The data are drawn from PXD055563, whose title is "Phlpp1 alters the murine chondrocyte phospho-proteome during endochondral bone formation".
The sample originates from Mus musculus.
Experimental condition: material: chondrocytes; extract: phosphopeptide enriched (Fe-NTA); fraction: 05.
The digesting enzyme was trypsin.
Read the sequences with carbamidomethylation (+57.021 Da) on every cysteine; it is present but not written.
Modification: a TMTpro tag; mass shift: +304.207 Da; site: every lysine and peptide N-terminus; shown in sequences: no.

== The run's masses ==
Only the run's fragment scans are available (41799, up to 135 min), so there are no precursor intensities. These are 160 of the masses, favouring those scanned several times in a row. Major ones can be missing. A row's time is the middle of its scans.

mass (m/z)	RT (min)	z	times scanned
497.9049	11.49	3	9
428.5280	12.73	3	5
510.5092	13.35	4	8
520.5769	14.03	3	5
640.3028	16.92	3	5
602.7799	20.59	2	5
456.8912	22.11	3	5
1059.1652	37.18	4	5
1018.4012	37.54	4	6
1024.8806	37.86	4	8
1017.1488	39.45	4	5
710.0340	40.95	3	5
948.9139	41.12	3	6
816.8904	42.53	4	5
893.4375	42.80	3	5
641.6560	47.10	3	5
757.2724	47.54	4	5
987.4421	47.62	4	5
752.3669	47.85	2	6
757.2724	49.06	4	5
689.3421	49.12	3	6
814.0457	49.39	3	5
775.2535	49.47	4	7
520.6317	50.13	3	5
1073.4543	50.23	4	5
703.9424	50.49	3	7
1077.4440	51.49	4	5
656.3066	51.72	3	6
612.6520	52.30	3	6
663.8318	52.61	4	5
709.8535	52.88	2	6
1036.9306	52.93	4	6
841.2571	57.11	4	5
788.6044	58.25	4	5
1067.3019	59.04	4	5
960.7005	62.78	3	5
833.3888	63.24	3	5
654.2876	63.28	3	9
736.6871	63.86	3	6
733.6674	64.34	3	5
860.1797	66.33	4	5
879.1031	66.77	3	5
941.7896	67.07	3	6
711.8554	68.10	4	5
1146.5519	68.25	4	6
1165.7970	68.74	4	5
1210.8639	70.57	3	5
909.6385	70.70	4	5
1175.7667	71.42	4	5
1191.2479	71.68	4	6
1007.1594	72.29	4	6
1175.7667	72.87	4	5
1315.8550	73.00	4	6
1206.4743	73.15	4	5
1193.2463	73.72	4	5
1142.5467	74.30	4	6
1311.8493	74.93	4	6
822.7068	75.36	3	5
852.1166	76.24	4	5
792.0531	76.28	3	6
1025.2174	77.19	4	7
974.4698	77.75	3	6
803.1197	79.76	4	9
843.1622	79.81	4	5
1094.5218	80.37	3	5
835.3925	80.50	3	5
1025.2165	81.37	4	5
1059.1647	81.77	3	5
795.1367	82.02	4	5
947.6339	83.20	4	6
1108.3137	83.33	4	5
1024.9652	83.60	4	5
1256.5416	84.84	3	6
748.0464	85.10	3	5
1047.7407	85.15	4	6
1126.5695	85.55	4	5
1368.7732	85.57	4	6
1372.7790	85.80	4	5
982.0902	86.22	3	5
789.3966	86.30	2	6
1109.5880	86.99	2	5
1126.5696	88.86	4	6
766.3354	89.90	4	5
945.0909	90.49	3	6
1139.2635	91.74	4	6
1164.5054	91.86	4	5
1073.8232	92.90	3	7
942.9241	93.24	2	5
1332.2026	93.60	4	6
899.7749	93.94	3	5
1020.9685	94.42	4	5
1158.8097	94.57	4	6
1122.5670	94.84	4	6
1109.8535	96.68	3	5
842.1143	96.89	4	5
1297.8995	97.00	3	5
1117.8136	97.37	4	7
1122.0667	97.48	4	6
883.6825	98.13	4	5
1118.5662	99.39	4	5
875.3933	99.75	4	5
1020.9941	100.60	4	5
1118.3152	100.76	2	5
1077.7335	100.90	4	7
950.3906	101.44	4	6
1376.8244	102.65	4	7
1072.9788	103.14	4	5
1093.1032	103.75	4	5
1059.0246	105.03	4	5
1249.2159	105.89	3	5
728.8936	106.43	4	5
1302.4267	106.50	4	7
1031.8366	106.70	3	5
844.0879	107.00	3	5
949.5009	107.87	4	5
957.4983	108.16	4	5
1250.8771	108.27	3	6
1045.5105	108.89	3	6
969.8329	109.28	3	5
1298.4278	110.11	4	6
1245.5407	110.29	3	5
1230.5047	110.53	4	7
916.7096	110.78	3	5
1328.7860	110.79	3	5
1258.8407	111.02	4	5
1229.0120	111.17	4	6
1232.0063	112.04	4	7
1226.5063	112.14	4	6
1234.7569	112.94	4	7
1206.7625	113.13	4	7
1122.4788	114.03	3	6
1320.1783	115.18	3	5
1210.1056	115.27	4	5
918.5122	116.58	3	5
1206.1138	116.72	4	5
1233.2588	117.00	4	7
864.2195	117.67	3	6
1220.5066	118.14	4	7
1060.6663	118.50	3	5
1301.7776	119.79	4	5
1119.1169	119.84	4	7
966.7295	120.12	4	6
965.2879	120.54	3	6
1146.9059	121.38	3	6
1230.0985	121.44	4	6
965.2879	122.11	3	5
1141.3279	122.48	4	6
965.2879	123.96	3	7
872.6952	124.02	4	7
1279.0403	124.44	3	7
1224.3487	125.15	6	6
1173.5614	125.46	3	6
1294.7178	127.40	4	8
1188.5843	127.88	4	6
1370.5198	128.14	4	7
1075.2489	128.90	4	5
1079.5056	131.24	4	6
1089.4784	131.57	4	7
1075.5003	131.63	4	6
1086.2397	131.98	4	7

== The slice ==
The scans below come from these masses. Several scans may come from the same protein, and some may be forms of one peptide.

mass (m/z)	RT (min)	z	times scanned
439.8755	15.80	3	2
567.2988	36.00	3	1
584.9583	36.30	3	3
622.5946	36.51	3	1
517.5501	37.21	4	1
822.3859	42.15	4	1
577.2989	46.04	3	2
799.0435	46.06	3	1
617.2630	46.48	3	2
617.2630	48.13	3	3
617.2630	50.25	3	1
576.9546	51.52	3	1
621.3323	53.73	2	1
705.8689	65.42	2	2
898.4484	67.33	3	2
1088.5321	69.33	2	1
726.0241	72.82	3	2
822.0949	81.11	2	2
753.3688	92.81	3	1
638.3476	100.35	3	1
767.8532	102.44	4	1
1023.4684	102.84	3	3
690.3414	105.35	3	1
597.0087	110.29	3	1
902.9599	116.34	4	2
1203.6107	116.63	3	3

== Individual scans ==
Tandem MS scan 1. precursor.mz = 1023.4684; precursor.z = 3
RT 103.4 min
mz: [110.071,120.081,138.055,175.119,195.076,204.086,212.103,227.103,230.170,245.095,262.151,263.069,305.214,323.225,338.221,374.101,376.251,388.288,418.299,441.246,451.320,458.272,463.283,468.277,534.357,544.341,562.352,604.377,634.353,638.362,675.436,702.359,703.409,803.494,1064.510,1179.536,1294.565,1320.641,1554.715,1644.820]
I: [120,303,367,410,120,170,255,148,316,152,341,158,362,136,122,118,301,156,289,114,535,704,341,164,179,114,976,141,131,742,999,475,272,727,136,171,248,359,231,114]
Putative peptide: ASVLQM[Oxidation]DS[Phospho]SIFLDDDSNQPM[Oxidation]PVSR
Estimated probability: 0.35
Alternative assignments: ASVLQM[Oxidation]DSSIFLDDDS[Phospho]NQPM[Oxidation]PVSR, probability 0.30; ASVLQM[Oxidation]DSS[Phospho]IFLDDDSNQPM[Oxidation]PVSR, probability 0.20
Source protein: UPF0688 protein C1orf174 homolog (Q80WR5)
Annotation, taking the likeliest candidate: b4 at 675.436 | b3 at 562.352 | y6-CH4SO at 638.362 | b5 at 803.494 | y4 at 458.272 | y6 at 702.359 | y1 at 175.119 | tag ion at 305.214 | y2 at 262.151 | b2 at 463.283 | immonium F at 120.081 | b1 at 376.251 | y22-H2O++ at 1294.565 | a3 at 534.357 | int(M[Oxidation]D) at 263.069 | int(PM[Oxidation]) at 245.095 | y4-NH3 at 441.246 | b3-H2O at 544.341

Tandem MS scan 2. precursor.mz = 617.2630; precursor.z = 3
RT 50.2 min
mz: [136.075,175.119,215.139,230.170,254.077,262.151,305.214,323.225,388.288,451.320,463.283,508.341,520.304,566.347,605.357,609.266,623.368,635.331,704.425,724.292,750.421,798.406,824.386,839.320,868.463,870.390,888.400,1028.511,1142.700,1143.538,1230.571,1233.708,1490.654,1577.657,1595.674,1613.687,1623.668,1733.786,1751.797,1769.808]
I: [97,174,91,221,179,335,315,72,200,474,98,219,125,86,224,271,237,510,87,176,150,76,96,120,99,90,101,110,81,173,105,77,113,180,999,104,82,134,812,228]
Putative peptide: RGYS[Phospho]YDDSMESR
Estimated probability: 0.99
Alternative assignments: n/a
Source protein: Pre-mRNA-splicing factor CWC22 homolog (Cwc22, Q8C5N3)
Annotation: y2 at 262.151 | tag ion at 305.214 | y5 at 609.266 | y6 at 724.292 | y1 at 175.119 | b7-H3PO4 at 1143.538 | b4-H3PO4 at 750.421 | y7 at 839.320 | b10-H3PO4 at 1490.654 | b6-H3PO4 at 1028.511 | b8-H3PO4 at 1230.571 | immonium Y at 136.075

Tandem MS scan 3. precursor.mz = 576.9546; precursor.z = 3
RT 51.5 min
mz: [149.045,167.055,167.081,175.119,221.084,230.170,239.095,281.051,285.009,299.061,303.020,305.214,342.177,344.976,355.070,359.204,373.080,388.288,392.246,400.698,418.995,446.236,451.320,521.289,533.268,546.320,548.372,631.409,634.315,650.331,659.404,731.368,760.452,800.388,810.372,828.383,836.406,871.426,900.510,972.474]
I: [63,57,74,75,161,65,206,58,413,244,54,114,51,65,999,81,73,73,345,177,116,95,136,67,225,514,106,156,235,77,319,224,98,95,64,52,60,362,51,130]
Putative peptide: SPGLTAS[Phospho]PTSSPSR
Estimated probability: 0.99
Alternative assignments: n/a
Source protein: FHF complex subunit HOOK-interacting protein 1B (Fhip1b, Q3U2I3)
Annotation: b3 at 546.320 | y9-H3PO4 at 871.426 | b1 at 392.246 | b4 at 659.404 | y6 at 634.315 | y5 at 533.268 | y7 at 731.368 | y8-H3PO4++ at 400.698 | a4 at 631.409 | y10-H3PO4 at 972.474 | tag ion at 305.214 | b5 at 760.452 | y4 at 446.236 | y8-H3PO4 at 800.388 | y3 at 359.204 | y1 at 175.119 | y3-NH3 at 342.177 | b7-H3PO4 at 900.510

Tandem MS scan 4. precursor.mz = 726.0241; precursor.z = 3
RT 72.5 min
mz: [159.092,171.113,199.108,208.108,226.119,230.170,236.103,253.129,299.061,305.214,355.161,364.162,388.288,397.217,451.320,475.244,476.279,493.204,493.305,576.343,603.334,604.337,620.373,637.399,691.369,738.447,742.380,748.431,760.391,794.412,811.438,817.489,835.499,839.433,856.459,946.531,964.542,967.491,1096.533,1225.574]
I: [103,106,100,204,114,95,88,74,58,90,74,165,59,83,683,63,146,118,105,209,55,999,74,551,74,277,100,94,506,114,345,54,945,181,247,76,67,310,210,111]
Putative peptide: GGGQSS[Phospho]PQEEPTWK
Estimated probability: 0.98
Alternative assignments: n/a
Source protein: Pre-mRNA-splicing factor CWC22 homolog (Cwc22, Q8C5N3)
Annotation: b4 at 604.337 | y4 at 835.499 | y1 at 451.320 | y2 at 637.399 | b6-H3PO4 at 760.391 | y3 at 738.447 | a4 at 576.343 | b3 at 476.279 | int(PQ) at 226.119 | int(PT-CO) at 171.113 | immonium W at 159.092 | int(PT) at 199.108 | tag ion at 305.214 | y5-H2O at 946.531 | int(PQE) at 355.161 | b5 at 691.369 | y2-NH3 at 620.373 | y5 at 964.542 | y4-H2O at 817.489

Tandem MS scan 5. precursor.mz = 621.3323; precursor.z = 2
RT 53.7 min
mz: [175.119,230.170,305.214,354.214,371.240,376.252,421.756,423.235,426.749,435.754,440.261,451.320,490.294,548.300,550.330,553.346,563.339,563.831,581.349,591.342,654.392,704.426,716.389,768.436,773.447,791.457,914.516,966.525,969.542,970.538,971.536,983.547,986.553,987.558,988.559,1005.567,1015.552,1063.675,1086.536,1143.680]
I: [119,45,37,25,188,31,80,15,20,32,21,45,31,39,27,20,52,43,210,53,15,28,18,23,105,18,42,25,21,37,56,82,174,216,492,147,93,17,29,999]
Putative peptide: ANTLS[Phospho]PVR
Estimated probability: 0.99
Alternative assignments: n/a
Source protein: Inactive tyrosine-protein kinase PEAK1 (Peak1, Q69Z38)
Annotation: y3 at 371.240 | y1 at 175.119 | b5-H3PO4 at 773.447 | b3 at 591.342 | tag ion at 305.214 | b2 at 490.294 | b1 at 376.252 | b4 at 704.426 | y3-NH3 at 354.214 | y7-H3PO4 at 768.436 | y4-H3PO4 at 440.261 | y5-H3PO4 at 553.346 | y6-H3PO4 at 654.392

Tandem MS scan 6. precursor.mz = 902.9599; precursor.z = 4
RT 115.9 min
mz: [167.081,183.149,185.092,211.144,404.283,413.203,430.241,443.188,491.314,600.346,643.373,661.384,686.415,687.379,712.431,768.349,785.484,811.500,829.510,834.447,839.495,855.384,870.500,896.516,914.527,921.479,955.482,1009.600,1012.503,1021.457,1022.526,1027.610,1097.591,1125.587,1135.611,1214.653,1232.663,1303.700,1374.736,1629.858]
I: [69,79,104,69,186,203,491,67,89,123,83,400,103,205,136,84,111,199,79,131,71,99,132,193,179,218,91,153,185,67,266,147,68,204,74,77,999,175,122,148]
Putative peptide: VSTS[Phospho]PVGLPSIDPSGNSPSAAAPLTSFSGIPGTR
Estimated probability: 0.80
Alternative assignments: VST[Phospho]SPVGLPSIDPSGNSPSAAAPLTSFSGIPGTR, probability 0.20
Source protein: Ankyrin repeat and KH domain containing 1 (Ankhd1, E9PUR0)
Annotation, taking the likeliest candidate: y12 at 1232.663 | y4 at 430.241 | b4-H3PO4 at 661.384 | y10 at 1022.526 | y9 at 921.479 | y7 at 687.379 | b8 at 1125.587 | int(PSID) at 413.203 | b1 at 404.283 | b7 at 1012.503 | b7-H3PO4 at 914.527 | y13 at 1303.700 | y17 at 1629.858 | b8-H3PO4 at 1027.610 | y8 at 834.447 | y6 at 600.346 | y14 at 1374.736 | int(PS) at 185.092 | b6 at 955.482 | b2 at 491.314 | int(LP-CO) at 183.149 | y12-H2O at 1214.653 | y11 at 1135.611 | int(LP) at 211.144 | int(PS-H2O) at 167.081 | a8 at 1097.591 | int(PSGNS) at 443.188

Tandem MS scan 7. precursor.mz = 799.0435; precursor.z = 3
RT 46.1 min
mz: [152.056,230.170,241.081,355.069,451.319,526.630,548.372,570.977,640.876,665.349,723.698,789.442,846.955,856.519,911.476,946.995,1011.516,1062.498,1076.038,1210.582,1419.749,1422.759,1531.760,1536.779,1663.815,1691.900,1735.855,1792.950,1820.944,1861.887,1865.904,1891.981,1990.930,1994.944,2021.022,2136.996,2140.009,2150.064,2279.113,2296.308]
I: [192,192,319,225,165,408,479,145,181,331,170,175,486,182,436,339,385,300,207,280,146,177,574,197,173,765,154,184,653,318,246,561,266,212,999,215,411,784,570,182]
Putative peptide: no confident match

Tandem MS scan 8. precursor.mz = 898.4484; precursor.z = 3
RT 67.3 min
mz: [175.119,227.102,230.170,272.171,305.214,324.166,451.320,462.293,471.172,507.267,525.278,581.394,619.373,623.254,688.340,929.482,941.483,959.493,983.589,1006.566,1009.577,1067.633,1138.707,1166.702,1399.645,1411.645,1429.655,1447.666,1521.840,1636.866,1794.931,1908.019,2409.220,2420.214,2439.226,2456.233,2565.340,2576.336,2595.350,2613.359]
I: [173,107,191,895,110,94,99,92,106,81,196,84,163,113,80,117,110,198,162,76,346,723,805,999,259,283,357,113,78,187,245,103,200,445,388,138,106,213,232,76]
Putative peptide: KGESGVPEEDTGLYPSS[Phospho]PR
Estimated probability: 0.90
Alternative assignments: KGESGVPEEDTGLYPS[Phospho]SPR, probability 0.10
Source protein: LysM and putative peptidoglycan-binding domain-containing protein 1 (Lysmd1, Q9D0E3)
Annotation, taking the likeliest candidate: b6 at 1166.702 | y2 at 272.171 | a6 at 1138.707 | b5 at 1067.633 | y13-H3PO4 at 1429.655 | b12 at 1794.931 | y9-H3PO4 at 959.493 | y5-H3PO4 at 525.278 | b10 at 1636.866 | y1 at 175.119 | y5 at 623.254 | tag ion at 305.214 | int(PE) at 227.102 | int(PEED) at 471.172 | b13 at 1908.019 | b3++ at 462.293 | y6-H3PO4 at 688.340 | b9 at 1521.840

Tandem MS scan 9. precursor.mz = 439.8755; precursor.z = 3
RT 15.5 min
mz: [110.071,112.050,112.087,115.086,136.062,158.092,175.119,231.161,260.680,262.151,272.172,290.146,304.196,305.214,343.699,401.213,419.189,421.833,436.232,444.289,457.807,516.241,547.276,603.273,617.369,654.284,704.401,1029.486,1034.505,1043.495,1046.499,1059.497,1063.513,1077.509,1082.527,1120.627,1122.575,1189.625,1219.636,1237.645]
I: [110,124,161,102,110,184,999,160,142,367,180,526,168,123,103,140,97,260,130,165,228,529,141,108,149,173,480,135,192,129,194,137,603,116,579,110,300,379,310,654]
Putative peptide: RSS[Phospho]SPEDR
Estimated probability: 0.65
Alternative assignments: RS[Phospho]SSPEDR, probability 0.30; RSSS[Phospho]PEDR, probability 0.05
Source protein: Pre-mRNA-splicing factor CWC22 homolog (Cwc22, Q8C5N3)
Annotation, taking the likeliest candidate: y1 at 175.119 | y4 at 516.241 | y2 at 290.146 | b4-H3PO4 at 704.401 | y1-NH3 at 158.092 | immonium R-NH3 at 112.087 | b1++ at 231.161 | b3-H3PO4 at 617.369 | tag ion at 305.214 | y5 at 603.273 | y3 at 419.189

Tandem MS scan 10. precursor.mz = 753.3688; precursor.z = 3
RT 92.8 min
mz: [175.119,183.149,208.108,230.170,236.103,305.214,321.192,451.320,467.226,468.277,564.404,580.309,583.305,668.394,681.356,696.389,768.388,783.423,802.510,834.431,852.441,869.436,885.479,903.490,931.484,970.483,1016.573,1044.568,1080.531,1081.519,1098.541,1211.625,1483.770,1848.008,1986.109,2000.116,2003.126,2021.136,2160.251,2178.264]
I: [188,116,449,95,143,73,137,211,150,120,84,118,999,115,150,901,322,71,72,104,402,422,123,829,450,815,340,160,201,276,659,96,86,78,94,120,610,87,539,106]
Putative peptide: YDLSS[Phospho]PIQTTSTLYER
Estimated probability: 0.98
Alternative assignments: n/a
Source protein: Transmembrane protein 214 (Tmem214, Q8BM55)
Annotation: b2 at 583.305 | b3 at 696.389 | y8 at 970.483 | y9 at 1098.541 | y7 at 869.436 | b5-H3PO4 at 852.441 | y6 at 768.388 | y9-NH3 at 1081.519 | y9-H2O at 1080.531 | y1 at 175.119 | y3 at 467.226 | y5 at 681.356 | b1 at 468.277 | y4 at 580.309 | a3 at 668.394 | y10 at 1211.625 | tag ion at 305.214 | b4 at 783.423

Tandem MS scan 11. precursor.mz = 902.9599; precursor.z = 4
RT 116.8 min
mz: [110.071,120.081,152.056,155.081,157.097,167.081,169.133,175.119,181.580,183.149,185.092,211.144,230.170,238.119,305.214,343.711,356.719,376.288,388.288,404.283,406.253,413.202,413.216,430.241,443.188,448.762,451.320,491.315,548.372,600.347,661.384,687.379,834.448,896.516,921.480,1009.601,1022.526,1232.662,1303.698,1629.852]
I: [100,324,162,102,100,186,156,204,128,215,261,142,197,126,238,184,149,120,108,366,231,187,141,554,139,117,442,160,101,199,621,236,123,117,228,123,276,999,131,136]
Putative peptide: VSTS[Phospho]PVGLPSIDPSGNSPSAAAPLTSFSGIPGTR
Estimated probability: 0.70
Alternative assignments: VST[Phospho]SPVGLPSIDPSGNSPSAAAPLTSFSGIPGTR, probability 0.15
Source protein: Ankyrin repeat and KH domain containing 1 (Ankhd1, E9PUR0)
Annotation, taking the likeliest candidate: y12 at 1232.662 | b4-H3PO4 at 661.384 | y4 at 430.241 | b1 at 404.283 | immonium F at 120.081 | y10 at 1022.526 | int(PS) at 185.092 | tag ion at 305.214 | y7 at 687.379 | y9 at 921.480 | int(LP-CO) at 183.149 | y1 at 175.119 | y6 at 600.347 | int(PSID) at 413.202 | int(PS-H2O) at 167.081 | b2 at 491.315 | int(LP) at 211.144 | y4-NH3 at 413.216 | int(PSGNS) at 443.188 | y17 at 1629.852 | y13 at 1303.698 | y8 at 834.448 | a1 at 376.288 | int(PG) at 155.081 | int(VG) at 157.097

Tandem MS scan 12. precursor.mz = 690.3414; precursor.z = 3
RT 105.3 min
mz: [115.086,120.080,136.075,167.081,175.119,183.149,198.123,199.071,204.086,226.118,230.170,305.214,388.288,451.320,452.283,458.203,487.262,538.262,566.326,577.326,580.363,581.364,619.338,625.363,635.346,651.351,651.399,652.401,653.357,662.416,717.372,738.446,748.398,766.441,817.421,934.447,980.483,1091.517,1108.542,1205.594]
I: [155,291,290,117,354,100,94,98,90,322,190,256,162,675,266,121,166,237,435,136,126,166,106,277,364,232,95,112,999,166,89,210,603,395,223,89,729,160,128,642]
Putative peptide: FNSLPQYS[Phospho]PITFDR
Estimated probability: 0.99
Alternative assignments: n/a
Source protein: HMG box transcription factor BBX (Bbx, Q8VBW5)
Annotation: b3 at 653.357 | y8-H3PO4 at 980.483 | y10-H3PO4 at 1205.594 | y6 at 748.398 | b2 at 566.326 | b4 at 766.441 | b3-H2O at 635.346 | y1 at 175.119 | int(PQ) at 226.118 | immonium F at 120.080 | immonium Y at 136.075 | a3 at 625.363 | b1 at 452.283 | tag ion at 305.214 | y4 at 538.262 | y5 at 651.351 | y7-H3PO4 at 817.421 | a4 at 738.446 | y9-H3PO4 at 1108.542 | y7++ at 458.203 | int(PQ-CO) at 198.123

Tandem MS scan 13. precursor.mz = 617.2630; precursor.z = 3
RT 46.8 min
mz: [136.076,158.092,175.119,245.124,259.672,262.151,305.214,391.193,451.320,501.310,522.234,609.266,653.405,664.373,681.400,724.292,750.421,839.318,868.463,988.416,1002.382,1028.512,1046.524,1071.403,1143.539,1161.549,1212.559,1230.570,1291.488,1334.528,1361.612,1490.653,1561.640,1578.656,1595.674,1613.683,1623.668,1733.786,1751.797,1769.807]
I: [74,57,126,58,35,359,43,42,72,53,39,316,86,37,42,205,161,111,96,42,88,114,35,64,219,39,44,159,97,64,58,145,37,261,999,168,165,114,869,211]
The same precursor as scan 2, but 3 min earlier. Recurring here: scan 2's y1, y2, y5, y6 and y7.
Putative peptide: RGYS[Phospho]YDDSMESR
Estimated probability: 0.99
Alternative assignments: n/a
Source protein: Pre-mRNA-splicing factor CWC22 homolog (Cwc22, Q8C5N3)
Annotation: y2 at 262.151 | y5 at 609.266 | b7-H3PO4 at 1143.539 | y6 at 724.292 | b4-H3PO4 at 750.421 | b8-H3PO4 at 1230.570 | b10-H3PO4 at 1490.653 | y1 at 175.119 | b6-H3PO4 at 1028.512 | y7 at 839.318 | y11-H3PO4 at 1291.488 | y8 at 1002.382 | a3 at 653.405 | immonium Y at 136.076 | y9-H3PO4 at 1071.403 | y2-NH3 at 245.124 | b9-H3PO4 at 1361.612 | y1-NH3 at 158.092 | b2-NH3 at 501.310 | tag ion at 305.214 | y3 at 391.193 | b3 at 681.400 | y4 at 522.234 | b3-NH3 at 664.373 | b2++ at 259.672

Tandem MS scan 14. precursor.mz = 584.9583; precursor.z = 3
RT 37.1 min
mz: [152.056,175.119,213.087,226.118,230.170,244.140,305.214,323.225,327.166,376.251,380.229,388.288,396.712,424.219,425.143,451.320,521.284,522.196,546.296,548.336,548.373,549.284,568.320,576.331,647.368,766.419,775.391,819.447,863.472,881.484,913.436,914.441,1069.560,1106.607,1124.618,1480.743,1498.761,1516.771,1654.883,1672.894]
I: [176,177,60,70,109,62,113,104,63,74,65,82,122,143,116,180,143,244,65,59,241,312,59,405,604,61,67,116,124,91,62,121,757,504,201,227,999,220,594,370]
Putative peptide: EDSRPPTPVS[Phospho]QR
Estimated probability: 0.65
Alternative assignments: EDSRPPT[Phospho]PVSQR, probability 0.25
Source protein: Zinc finger protein ubi-d4 (Dpf2, Q61103)
Annotation, taking the likeliest candidate: b7-H2O at 1069.560 | y10-H3PO4 at 1106.607 | b2 at 549.284 | b11-H3PO4 at 1480.743 | y1 at 175.119 | a2 at 521.284 | y8-H3PO4 at 863.472 | b4++ at 396.712 | tag ion at 305.214 | b4-NH3 at 775.391 | y7-H3PO4 at 766.419 | y5-H3PO4 at 568.320

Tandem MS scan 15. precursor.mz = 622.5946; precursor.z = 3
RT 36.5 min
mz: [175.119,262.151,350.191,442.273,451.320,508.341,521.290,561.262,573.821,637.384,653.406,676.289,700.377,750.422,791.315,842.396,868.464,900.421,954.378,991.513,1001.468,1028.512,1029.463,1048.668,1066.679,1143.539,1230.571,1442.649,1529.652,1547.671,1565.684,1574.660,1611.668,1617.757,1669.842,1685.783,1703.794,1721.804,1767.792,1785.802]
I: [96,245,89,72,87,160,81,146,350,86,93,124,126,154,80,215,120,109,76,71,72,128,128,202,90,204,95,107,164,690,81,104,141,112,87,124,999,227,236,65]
Putative peptide: RGYS[Phospho]YDDSM[Oxidation]ESR
Estimated probability: 0.75
Alternative assignments: RGYSYDDS[Phospho]M[Oxidation]ESR, probability 0.25
Source protein: Pre-mRNA-splicing factor CWC22 homolog (Cwc22, Q8C5N3)
Annotation, taking the likeliest candidate: y2 at 262.151 | b7-H3PO4 at 1143.539 | b4-H3PO4 at 750.422 | y5-CH4SO at 561.262 | b6-H3PO4 at 1028.512 | y6-CH4SO at 676.289 | y1 at 175.119 | b8-H3PO4 at 1230.571 | a3 at 653.406 | y7-CH4SO at 791.315 | y8-CH4SO at 954.378

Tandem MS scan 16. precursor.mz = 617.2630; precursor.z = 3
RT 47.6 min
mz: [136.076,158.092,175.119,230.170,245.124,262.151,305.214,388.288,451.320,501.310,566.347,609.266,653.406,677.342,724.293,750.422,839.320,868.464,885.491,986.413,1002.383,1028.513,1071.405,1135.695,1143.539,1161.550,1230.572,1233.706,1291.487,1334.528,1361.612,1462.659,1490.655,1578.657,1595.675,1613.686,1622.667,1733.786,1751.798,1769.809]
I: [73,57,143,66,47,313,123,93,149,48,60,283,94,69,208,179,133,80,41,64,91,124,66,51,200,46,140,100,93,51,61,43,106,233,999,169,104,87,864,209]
The same precursor as scan 2, but 3 min earlier. The peaks in common include scan 2's y1, y2, y5, y6 and y7.
Putative peptide: RGYS[Phospho]YDDSMESR
Estimated probability: 0.99
Alternative assignments: n/a
Source protein: Pre-mRNA-splicing factor CWC22 homolog (Cwc22, Q8C5N3)
Annotation: y2 at 262.151 | y5 at 609.266 | y6 at 724.293 | b7-H3PO4 at 1143.539 | b4-H3PO4 at 750.422 | y1 at 175.119 | b8-H3PO4 at 1230.572 | y7 at 839.320 | b6-H3PO4 at 1028.513 | tag ion at 305.214 | b10-H3PO4 at 1490.655 | a3 at 653.406 | y11-H3PO4 at 1291.487 | y8 at 1002.383 | immonium Y at 136.076 | y9-H3PO4 at 1071.405 | b9-H3PO4 at 1361.612 | y1-NH3 at 158.092 | b2-NH3 at 501.310 | y2-NH3 at 245.124

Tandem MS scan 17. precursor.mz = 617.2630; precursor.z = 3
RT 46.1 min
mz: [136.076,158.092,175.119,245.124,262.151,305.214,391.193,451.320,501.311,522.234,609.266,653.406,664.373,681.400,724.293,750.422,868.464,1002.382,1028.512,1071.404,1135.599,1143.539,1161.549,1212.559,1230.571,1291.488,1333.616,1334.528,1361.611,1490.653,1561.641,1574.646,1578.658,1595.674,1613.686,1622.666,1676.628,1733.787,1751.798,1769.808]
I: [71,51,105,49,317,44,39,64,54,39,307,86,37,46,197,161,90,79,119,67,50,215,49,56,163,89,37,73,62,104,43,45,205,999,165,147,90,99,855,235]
The same precursor as scan 2, but 4 min earlier. The peaks in common include scan 2's y1, y2, y5 and y6.
Putative peptide: RGYS[Phospho]YDDSMESR
Estimated probability: 0.99
Alternative assignments: n/a
Source protein: Pre-mRNA-splicing factor CWC22 homolog (Cwc22, Q8C5N3)
Annotation: y2 at 262.151 | y5 at 609.266 | b7-H3PO4 at 1143.539 | y6 at 724.293 | b8-H3PO4 at 1230.571 | b4-H3PO4 at 750.422 | b6-H3PO4 at 1028.512 | y1 at 175.119 | b10-H3PO4 at 1490.653 | y11-H3PO4 at 1291.488 | a3 at 653.406 | y8 at 1002.382 | immonium Y at 136.076 | y9-H3PO4 at 1071.404 | b9-H3PO4 at 1361.611 | b2-NH3 at 501.311 | y1-NH3 at 158.092 | y2-NH3 at 245.124 | b3 at 681.400 | tag ion at 305.214 | y4 at 522.234 | y3 at 391.193 | b3-NH3 at 664.373

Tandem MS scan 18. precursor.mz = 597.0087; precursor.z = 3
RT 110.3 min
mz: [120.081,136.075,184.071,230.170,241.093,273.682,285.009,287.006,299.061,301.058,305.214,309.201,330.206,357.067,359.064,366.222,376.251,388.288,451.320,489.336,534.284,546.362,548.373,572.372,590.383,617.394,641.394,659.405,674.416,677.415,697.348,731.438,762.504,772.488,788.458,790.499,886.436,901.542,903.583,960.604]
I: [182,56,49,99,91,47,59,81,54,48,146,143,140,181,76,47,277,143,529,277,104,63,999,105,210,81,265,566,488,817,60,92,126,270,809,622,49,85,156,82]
Putative peptide: AITSLLGGGS[Phospho]PK
Estimated probability: 0.99
Alternative assignments: n/a
Source protein: Nipped-B-like protein (Nipbl, Q6KCD5)
Annotation: y2 at 548.373 | b4 at 677.415 | y6-H3PO4 at 788.458 | b5 at 790.499 | b4-H2O at 659.405 | y1 at 451.320 | y4-H3PO4 at 674.416 | b1 at 376.251 | b2 at 489.336 | b5-H2O at 772.488 | b3 at 590.383 | b6 at 903.583 | tag ion at 305.214 | y3-H3PO4++ at 309.201 | a5 at 762.504 | b3-H2O at 572.372 | y5-H3PO4 at 731.438 | y7-H3PO4 at 901.542 | b7 at 960.604 | y3-H3PO4 at 617.394 | y6 at 886.436 | y5-H3PO4++ at 366.222

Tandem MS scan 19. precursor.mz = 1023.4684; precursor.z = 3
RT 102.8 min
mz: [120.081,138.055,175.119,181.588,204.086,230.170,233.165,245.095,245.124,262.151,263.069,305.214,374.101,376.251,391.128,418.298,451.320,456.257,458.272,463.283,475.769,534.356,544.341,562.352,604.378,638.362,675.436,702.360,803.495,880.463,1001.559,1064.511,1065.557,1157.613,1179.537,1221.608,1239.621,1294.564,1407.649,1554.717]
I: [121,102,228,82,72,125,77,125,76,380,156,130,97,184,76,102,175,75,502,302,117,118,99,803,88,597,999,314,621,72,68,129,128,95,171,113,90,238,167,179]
Putative peptide: ASVLQM[Oxidation]DSSIFLDDDS[Phospho]NQPM[Oxidation]PVSR
Estimated probability: 0.85
Alternative assignments: n/a
Source protein: UPF0688 protein C1orf174 homolog (Q80WR5)
Annotation: b4 at 675.436 | b3 at 562.352 | b5 at 803.495 | y6-CH4SO at 638.362 | y4 at 458.272 | y2 at 262.151 | y6 at 702.360 | b2 at 463.283 | y22-H2O++ at 1294.564 | y1 at 175.119 | b1 at 376.251 | int(M[Oxidation]D) at 263.069 | tag ion at 305.214 | b7 at 1065.557 | int(PM[Oxidation]) at 245.095 | immonium F at 120.081 | a3 at 534.356 | b9-H2O at 1221.608 | b3-H2O at 544.341 | b9 at 1239.621 | y2-NH3 at 245.124 | int(QM[Oxidation]D) at 391.128 | y8-CH4SO at 880.463 | b7-CH4SO at 1001.559

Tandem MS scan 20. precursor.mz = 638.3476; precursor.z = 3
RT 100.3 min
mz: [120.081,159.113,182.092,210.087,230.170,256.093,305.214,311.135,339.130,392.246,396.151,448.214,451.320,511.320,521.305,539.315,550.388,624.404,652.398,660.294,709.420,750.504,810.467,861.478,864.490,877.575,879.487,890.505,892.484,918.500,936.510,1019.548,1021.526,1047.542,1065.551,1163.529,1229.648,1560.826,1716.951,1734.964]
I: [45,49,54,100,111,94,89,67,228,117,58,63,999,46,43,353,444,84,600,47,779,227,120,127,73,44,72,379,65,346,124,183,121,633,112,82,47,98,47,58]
Putative peptide: SFLGTS[Phospho]GELSVK
Estimated probability: 0.98
Alternative assignments: n/a
Source protein: Inactive tyrosine-protein kinase PEAK1 (Peak1, Q69Z38)
Annotation: y1 at 451.320 | b4 at 709.420 | b3 at 652.398 | y2 at 550.388 | b2 at 539.315 | y4 at 750.504 | b7-H3PO4 at 936.510 | b5 at 810.467 | b1 at 392.246 | b8-H3PO4 at 1065.551 | tag ion at 305.214 | a3 at 624.404 | b8 at 1163.529 | b6-H3PO4 at 879.487 | a2 at 511.320 | immonium F at 120.081 | b2-H2O at 521.305

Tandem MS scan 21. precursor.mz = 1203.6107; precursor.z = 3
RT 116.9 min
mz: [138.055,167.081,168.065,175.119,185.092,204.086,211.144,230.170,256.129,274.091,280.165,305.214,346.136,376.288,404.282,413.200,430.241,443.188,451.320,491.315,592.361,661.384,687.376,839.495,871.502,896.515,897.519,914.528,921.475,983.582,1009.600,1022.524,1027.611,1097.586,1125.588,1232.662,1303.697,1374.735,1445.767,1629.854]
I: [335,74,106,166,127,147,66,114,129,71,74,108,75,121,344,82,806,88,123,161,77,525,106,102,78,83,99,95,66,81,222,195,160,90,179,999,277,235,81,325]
Putative peptide: VSTS[Phospho]PVGLPSIDPSGNSPSAAAPLTSFSGIPGTR
Estimated probability: 0.90
Alternative assignments: n/a
Source protein: Ankyrin repeat and KH domain containing 1 (Ankhd1, E9PUR0)
Annotation: y12 at 1232.662 | y4 at 430.241 | b4-H3PO4 at 661.384 | b1 at 404.282 | y17 at 1629.854 | y13 at 1303.697 | y14 at 1374.735 | y10 at 1022.524 | b8 at 1125.588 | y1 at 175.119 | b2 at 491.315 | b8-H3PO4 at 1027.611 | int(PSA) at 256.129 | int(PS) at 185.092 | a1 at 376.288 | tag ion at 305.214 | y7 at 687.376 | b7-H3PO4 at 914.528 | a8 at 1097.586 | int(PSGNS) at 443.188 | int(PSID) at 413.200 | y15 at 1445.767 | b3 at 592.361 | int(SGNS) at 346.136 | int(PS-H2O) at 167.081 | int(LP) at 211.144 | y9 at 921.475

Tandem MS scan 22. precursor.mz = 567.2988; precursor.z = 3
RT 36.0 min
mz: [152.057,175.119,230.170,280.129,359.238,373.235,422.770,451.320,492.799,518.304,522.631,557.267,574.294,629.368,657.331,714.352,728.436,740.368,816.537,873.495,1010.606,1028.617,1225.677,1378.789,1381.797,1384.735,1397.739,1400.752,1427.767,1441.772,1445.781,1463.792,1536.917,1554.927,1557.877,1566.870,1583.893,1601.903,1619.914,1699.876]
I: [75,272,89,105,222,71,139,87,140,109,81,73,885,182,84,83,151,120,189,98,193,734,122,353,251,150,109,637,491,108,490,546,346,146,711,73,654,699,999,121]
Putative peptide: RANVVTT[Phospho]PSTNR
Estimated probability: 0.80
Alternative assignments: RANVVT[Phospho]TPSTNR, probability 0.05
Source protein: Ankyrin repeat and KH domain containing 1 (Ankhd1, E9PUR0)
Annotation, taking the likeliest candidate: y5 at 574.294 | b7-H3PO4 at 1028.617 | b11-H3PO4 at 1427.767 | y1 at 175.119 | b3-NH3 at 629.368 | b4-NH3 at 728.436 | b5++ at 422.770 | parent at 1699.876 | y6-H3PO4 at 657.331 | y5-NH3 at 557.267 | b4++ at 373.235

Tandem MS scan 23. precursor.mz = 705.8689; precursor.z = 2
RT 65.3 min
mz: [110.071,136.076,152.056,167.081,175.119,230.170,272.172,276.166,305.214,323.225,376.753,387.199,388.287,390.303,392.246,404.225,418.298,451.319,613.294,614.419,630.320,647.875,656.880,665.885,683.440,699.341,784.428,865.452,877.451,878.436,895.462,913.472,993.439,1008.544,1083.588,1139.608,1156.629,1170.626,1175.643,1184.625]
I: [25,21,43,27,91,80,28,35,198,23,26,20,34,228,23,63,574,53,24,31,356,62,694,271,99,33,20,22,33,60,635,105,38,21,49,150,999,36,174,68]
Putative peptide: IPVS[Phospho]PEQTR
Estimated probability: 0.99
Alternative assignments: n/a
Source protein: Actin-related protein 8 (Actr8, Q8R2S9)
Annotation: parent-H3PO4++ at 656.880 | y8-H3PO4 at 895.462 | b1 at 418.298 | y5 at 630.320 | a1 at 390.303 | tag ion at 305.214 | b4-H3PO4 at 683.440 | y1 at 175.119 | y3 at 404.225 | y8 at 993.439 | y2 at 276.166 | y6-H3PO4 at 699.341 | b3 at 614.419 | y5-NH3 at 613.294 | y3-NH3 at 387.199

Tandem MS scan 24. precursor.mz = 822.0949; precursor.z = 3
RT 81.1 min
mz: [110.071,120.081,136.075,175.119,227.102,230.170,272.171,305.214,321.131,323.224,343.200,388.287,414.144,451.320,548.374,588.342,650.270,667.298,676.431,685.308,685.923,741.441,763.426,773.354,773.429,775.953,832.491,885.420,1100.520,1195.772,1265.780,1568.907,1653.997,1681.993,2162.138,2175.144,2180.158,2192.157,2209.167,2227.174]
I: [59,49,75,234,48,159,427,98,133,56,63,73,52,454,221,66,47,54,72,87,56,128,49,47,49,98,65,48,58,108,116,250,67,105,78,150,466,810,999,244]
Putative peptide: GSRPPLILQSQSLPCSS[Phospho]PR
Estimated probability: 0.80
Alternative assignments: GSRPPLILQSQSLPCS[Phospho]SPR, probability 0.10
Source protein: Nipped-B-like protein (Nipbl, Q6KCD5)
Annotation, taking the likeliest candidate: y2 at 272.171 | b12 at 1568.907 | y1 at 175.119 | b11++ at 741.441 | b13 at 1681.993 | b12-H2O++ at 775.953 | tag ion at 305.214 | y6-H3PO4 at 685.308 | a13 at 1653.997 | b3-NH3 at 588.342 | b13-H2O++ at 832.491 | b4-NH3++ at 343.200 | y10-H3PO4 at 1100.520 | y8-H3PO4 at 885.420

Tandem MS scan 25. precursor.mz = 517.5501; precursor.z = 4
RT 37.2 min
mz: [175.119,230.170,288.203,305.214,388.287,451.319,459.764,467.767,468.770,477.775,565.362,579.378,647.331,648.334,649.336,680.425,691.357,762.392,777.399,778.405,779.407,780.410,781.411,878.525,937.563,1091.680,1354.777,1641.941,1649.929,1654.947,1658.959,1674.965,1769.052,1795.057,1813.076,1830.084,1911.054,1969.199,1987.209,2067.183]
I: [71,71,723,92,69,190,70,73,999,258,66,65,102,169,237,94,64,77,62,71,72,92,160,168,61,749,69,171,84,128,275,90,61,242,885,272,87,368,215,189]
Putative peptide: REKS[Phospho]PTTQK
Estimated probability: 0.99
Alternative assignments: n/a
Source protein: Pre-mRNA-splicing factor CWC22 homolog (Cwc22, Q8C5N3)
Annotation: b4-H3PO4 at 1091.680 | y1 at 451.319 | parent at 2067.183 | y5 at 878.525 | y3 at 680.425 | tag ion at 305.214 | y2 at 579.378

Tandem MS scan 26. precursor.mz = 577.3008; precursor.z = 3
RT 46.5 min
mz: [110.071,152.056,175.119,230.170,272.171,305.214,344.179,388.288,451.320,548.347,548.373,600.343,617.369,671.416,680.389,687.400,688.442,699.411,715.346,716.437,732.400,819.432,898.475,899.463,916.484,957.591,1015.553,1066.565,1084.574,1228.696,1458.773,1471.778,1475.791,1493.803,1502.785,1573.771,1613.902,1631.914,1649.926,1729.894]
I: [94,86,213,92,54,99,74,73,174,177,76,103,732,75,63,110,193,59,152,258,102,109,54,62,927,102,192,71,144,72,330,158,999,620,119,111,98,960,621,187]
Putative peptide: SRS[Phospho]VPSSLQASAR
Estimated probability: 0.98
Alternative assignments: n/a
Source protein: U7 snRNA-associated Sm-like protein LSm11 (Lsm11, Q8BUV6)
Annotation: y9 at 916.484 | b3-H3PO4 at 617.369 | b4-H3PO4 at 716.437 | y1 at 175.119 | y10 at 1015.553 | parent at 1729.894 | b2 at 548.347 | b3 at 715.346 | y11-H3PO4 at 1084.574 | y8 at 819.432 | y7 at 732.400 | tag ion at 305.214 | b9-H3PO4 at 1228.696 | y9-NH3 at 899.463 | y9-H2O at 898.475

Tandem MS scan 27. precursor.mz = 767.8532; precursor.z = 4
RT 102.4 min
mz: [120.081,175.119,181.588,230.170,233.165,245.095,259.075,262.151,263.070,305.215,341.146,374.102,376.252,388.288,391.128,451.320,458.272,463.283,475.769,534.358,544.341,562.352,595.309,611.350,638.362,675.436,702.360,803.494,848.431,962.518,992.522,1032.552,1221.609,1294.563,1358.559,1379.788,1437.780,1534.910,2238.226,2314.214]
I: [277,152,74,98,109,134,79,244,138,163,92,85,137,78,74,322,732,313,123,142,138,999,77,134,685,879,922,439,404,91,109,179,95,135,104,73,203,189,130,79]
Putative peptide: ASVLQM[Oxidation]DSSIFLDDDS[Phospho]NQPM[Oxidation]PVSR
Estimated probability: 0.45
Alternative assignments: ASVLQM[Oxidation]DS[Phospho]SIFLDDDSNQPM[Oxidation]PVSR, probability 0.25; ASVLQM[Oxidation]DSS[Phospho]IFLDDDSNQPM[Oxidation]PVSR, probability 0.20
Source protein: UPF0688 protein C1orf174 homolog (Q80WR5)
Annotation, taking the likeliest candidate: b3 at 562.352 | y6 at 702.360 | b4 at 675.436 | y4 at 458.272 | y6-CH4SO at 638.362 | b5 at 803.494 | b2 at 463.283 | immonium F at 120.081 | y2 at 262.151 | tag ion at 305.215 | y1 at 175.119 | a3 at 534.358 | int(M[Oxidation]D) at 263.070 | b3-H2O at 544.341 | b1 at 376.252 | y22-H2O++ at 1294.563 | int(PM[Oxidation]) at 245.095 | y12-H3PO4 at 1358.559 | b9-H2O at 1221.609 | int(QM[Oxidation]D) at 391.128

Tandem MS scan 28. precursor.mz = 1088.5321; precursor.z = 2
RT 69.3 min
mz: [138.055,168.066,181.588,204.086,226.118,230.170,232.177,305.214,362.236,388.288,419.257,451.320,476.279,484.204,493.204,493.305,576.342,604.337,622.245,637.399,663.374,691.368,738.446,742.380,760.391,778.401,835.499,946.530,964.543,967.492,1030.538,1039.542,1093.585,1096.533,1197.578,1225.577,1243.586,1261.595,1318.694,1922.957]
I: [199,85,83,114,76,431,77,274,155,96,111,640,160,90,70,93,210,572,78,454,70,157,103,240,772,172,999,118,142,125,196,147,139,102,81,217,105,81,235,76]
The same neutral mass as scan 4, at another charge, but 3 min earlier. The peaks in common include that scan's b3, b4, b5, y1, y2, y3, y4 and y5.
Putative peptide: GGGQSS[Phospho]PQEEPTWK
Estimated probability: 0.99
Alternative assignments: n/a
Source protein: Pre-mRNA-splicing factor CWC22 homolog (Cwc22, Q8C5N3)
Annotation: y4 at 835.499 | b6-H3PO4 at 760.391 | y1 at 451.320 | b4 at 604.337 | y2 at 637.399 | tag ion at 305.214 | y8 at 1318.694 | a4 at 576.342 | b3 at 476.279 | b5 at 691.368 | b1 at 362.236 | parent-H3PO4++ at 1039.542 | y5 at 964.543 | y6 at 1093.585 | y5-H2O at 946.530 | b2 at 419.257 | b10-H3PO4 at 1243.586 | y3 at 738.446 | int(PQEE) at 484.204 | int(PQ) at 226.118 | a5 at 663.374

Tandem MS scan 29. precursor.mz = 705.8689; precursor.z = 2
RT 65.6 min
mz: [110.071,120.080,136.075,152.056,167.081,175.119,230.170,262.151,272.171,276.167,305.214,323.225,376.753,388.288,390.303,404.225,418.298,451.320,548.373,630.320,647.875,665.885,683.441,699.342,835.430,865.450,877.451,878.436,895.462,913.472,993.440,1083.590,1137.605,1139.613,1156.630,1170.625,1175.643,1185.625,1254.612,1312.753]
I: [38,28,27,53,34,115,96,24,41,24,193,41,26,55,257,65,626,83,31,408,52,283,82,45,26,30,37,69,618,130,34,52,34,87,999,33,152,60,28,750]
The same precursor as scan 23 and at about the same time. The peaks in common include that scan's b1, y1, y2, y3, y5 and y8.
Putative peptide: IPVS[Phospho]PEQTR
Estimated probability: 0.99
Alternative assignments: n/a
Source protein: Actin-related protein 8 (Actr8, Q8R2S9)
Annotation: b1 at 418.298 | y8-H3PO4 at 895.462 | y5 at 630.320 | a1 at 390.303 | tag ion at 305.214 | y1 at 175.119 | b4-H3PO4 at 683.441 | y3 at 404.225 | y6-H3PO4 at 699.342 | y8 at 993.440 | y2 at 276.167

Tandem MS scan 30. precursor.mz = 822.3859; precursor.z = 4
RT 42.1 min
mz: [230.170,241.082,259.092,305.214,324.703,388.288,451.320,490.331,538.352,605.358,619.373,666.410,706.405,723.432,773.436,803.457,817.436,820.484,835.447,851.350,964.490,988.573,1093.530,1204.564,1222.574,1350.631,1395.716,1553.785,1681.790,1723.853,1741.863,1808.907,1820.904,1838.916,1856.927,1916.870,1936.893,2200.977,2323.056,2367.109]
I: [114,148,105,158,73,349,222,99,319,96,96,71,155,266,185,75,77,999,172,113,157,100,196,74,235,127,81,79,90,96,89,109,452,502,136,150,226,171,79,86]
Putative peptide: THY[Phospho]GLLFDEFQGLS[Phospho]HLEALEM[Oxidation]LSR
Estimated probability: 0.15
Alternative assignments: T[Phospho]HYGLLFDEFQGLS[Phospho]HLEALEM[Oxidation]LSR, probability 0.10
Source protein: Protein FAM114A2 (Fam114a2, Q8VE88), if the peptide is right
Annotation, taking the likeliest candidate: y20++ at 1222.574 | y7 at 835.447 | y18-NH3 at 2200.977 | tag ion at 305.214 | y8 at 964.490 | b16 at 2323.056 | y7-H2O at 817.436

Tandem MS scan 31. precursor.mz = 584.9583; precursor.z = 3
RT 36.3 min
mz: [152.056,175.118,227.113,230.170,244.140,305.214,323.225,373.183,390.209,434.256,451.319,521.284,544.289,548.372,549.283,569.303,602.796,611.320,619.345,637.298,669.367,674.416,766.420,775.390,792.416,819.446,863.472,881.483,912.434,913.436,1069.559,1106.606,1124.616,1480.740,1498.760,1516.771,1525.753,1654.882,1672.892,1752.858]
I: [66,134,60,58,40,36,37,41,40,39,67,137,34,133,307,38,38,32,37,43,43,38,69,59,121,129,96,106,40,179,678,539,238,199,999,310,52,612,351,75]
Putative peptide: EDSRPPT[Phospho]PVSQR
Estimated probability: 0.99
Alternative assignments: n/a
Source protein: Zinc finger protein ubi-d4 (Dpf2, Q61103)
Annotation: b7-H3PO4 at 1069.559 | y10-H3PO4 at 1106.606 | b2 at 549.283 | a2 at 521.284 | y1 at 175.118 | b4 at 792.416 | y8-H3PO4 at 863.472 | parent at 1752.858 | y7-H3PO4 at 766.420 | b4-NH3 at 775.390 | y6-H3PO4 at 669.367 | y3-NH3 at 373.183 | y3 at 390.209 | b1 at 434.256 | y5-NH3 at 569.303 | y10++ at 602.796 | tag ion at 305.214 | y11-H3PO4++ at 611.320

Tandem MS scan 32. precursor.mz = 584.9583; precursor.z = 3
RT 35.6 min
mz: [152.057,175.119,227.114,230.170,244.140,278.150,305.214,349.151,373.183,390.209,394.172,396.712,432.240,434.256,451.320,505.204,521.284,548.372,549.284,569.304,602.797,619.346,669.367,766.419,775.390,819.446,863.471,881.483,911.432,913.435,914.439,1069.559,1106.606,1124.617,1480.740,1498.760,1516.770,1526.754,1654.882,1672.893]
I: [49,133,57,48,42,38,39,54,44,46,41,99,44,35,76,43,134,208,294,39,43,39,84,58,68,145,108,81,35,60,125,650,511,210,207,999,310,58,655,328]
Same precursor as scan 31. Recurring here: that scan's b1, b2, y1, y3 and y10++.
Putative peptide: EDSRPPT[Phospho]PVSQR
Estimated probability: 0.99
Alternative assignments: n/a
Source protein: Zinc finger protein ubi-d4 (Dpf2, Q61103)
Annotation: b7-H3PO4 at 1069.559 | y10-H3PO4 at 1106.606 | b2 at 549.284 | a2 at 521.284 | y1 at 175.119 | y8-H3PO4 at 863.471 | b4++ at 396.712 | y6-H3PO4 at 669.367 | b4-NH3 at 775.390 | y7-H3PO4 at 766.419 | y3 at 390.209 | y8-H3PO4++ at 432.240 | y3-NH3 at 373.183 | y10++ at 602.797 | tag ion at 305.214 | y5-NH3 at 569.304 | b1 at 434.256

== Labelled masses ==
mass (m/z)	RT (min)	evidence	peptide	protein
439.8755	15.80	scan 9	RSS[Phospho]SPEDR (site uncertain)	Cwc22
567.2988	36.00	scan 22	RANVVTT[Phospho]PSTNR (site uncertain)	Ankhd1
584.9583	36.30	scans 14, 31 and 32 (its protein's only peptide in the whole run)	EDSRPPT[Phospho]PVSQR	Dpf2 (rests on one peptide)
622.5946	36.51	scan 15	RGYS[Phospho]YDDSM[Oxidation]ESR (site uncertain)	Cwc22
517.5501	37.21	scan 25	REKS[Phospho]PTTQK	Cwc22
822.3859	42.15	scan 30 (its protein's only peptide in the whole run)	THY[Phospho]GLLFDEFQGLS[Phospho]HLEALEM[Oxidation]LSR (only a guess)	Fam114a2, if the peptide is right (rests on one peptide)
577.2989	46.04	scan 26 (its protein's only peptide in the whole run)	SRS[Phospho]VPSSLQASAR	Lsm11 (rests on one peptide)
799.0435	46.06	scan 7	unassigned	-
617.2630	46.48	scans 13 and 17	RGYS[Phospho]YDDSMESR	Cwc22
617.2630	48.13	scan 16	RGYS[Phospho]YDDSMESR	Cwc22
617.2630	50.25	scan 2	RGYS[Phospho]YDDSMESR	Cwc22
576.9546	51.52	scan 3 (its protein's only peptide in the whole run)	SPGLTAS[Phospho]PTSSPSR	Fhip1b (rests on one peptide)
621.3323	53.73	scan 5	ANTLS[Phospho]PVR	Peak1
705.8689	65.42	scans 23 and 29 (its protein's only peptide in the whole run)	IPVS[Phospho]PEQTR	Actr8 (rests on one peptide)
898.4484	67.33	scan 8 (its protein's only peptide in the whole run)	KGESGVPEEDTGLYPSS[Phospho]PR (site uncertain)	Lysmd1 (rests on one peptide)
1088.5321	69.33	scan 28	GGGQSS[Phospho]PQEEPTWK	Cwc22
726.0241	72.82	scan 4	GGGQSS[Phospho]PQEEPTWK	Cwc22
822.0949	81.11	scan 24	GSRPPLILQSQSLPCSS[Phospho]PR (site uncertain)	Nipbl
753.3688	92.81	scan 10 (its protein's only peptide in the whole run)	YDLSS[Phospho]PIQTTSTLYER	Tmem214 (rests on one peptide)
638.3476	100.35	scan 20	SFLGTS[Phospho]GELSVK	Peak1
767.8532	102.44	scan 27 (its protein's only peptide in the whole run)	ASVLQM[Oxidation]DSSIFLDDDS[Phospho]NQPM[Oxidation]PVSR (site uncertain)	UPF0688 protein C1orf174 homolog (Q80WR5) (rests on one peptide)
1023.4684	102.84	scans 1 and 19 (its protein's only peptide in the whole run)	ASVLQM[Oxidation]DSSIFLDDDS[Phospho]NQPM[Oxidation]PVSR	UPF0688 protein C1orf174 homolog (Q80WR5) (rests on one peptide)
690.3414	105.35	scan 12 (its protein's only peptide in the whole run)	FNSLPQYS[Phospho]PITFDR	Bbx (rests on one peptide)
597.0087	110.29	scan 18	AITSLLGGGS[Phospho]PK	Nipbl
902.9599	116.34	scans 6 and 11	VSTS[Phospho]PVGLPSIDPSGNSPSAAAPLTSFSGIPGTR (site uncertain)	Ankhd1
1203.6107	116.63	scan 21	VSTS[Phospho]PVGLPSIDPSGNSPSAAAPLTSFSGIPGTR	Ankhd1

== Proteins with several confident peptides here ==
- Scans 2, 4, 9, 13, 15, 16, 17, 25 and 28: 4 peptides of Pre-mRNA-splicing factor CWC22 homolog (Cwc22, Q8C5N3). These scans cover residues 24-31, 57-68, 101-114 and 900-908 of its 908 residues.
- Scans 5 and 20: 2 peptides of Inactive tyrosine-protein kinase PEAK1 (Peak1, Q69Z38). These scans cover residues 278-285 and 640-651 of its 1735 residues.
- Scans 6, 11, 21 and 22: 2 peptides of Ankyrin repeat and KH domain containing 1 (Ankhd1, E9PUR0). These scans cover residues 1533-1544 and 2276-2309 of its 2548 residues.
- Scans 18 and 24: 2 peptides of Nipped-B-like protein (Nipbl, Q6KCD5). These scans cover residues 290-308 and 2643-2654 of its 2798 residues.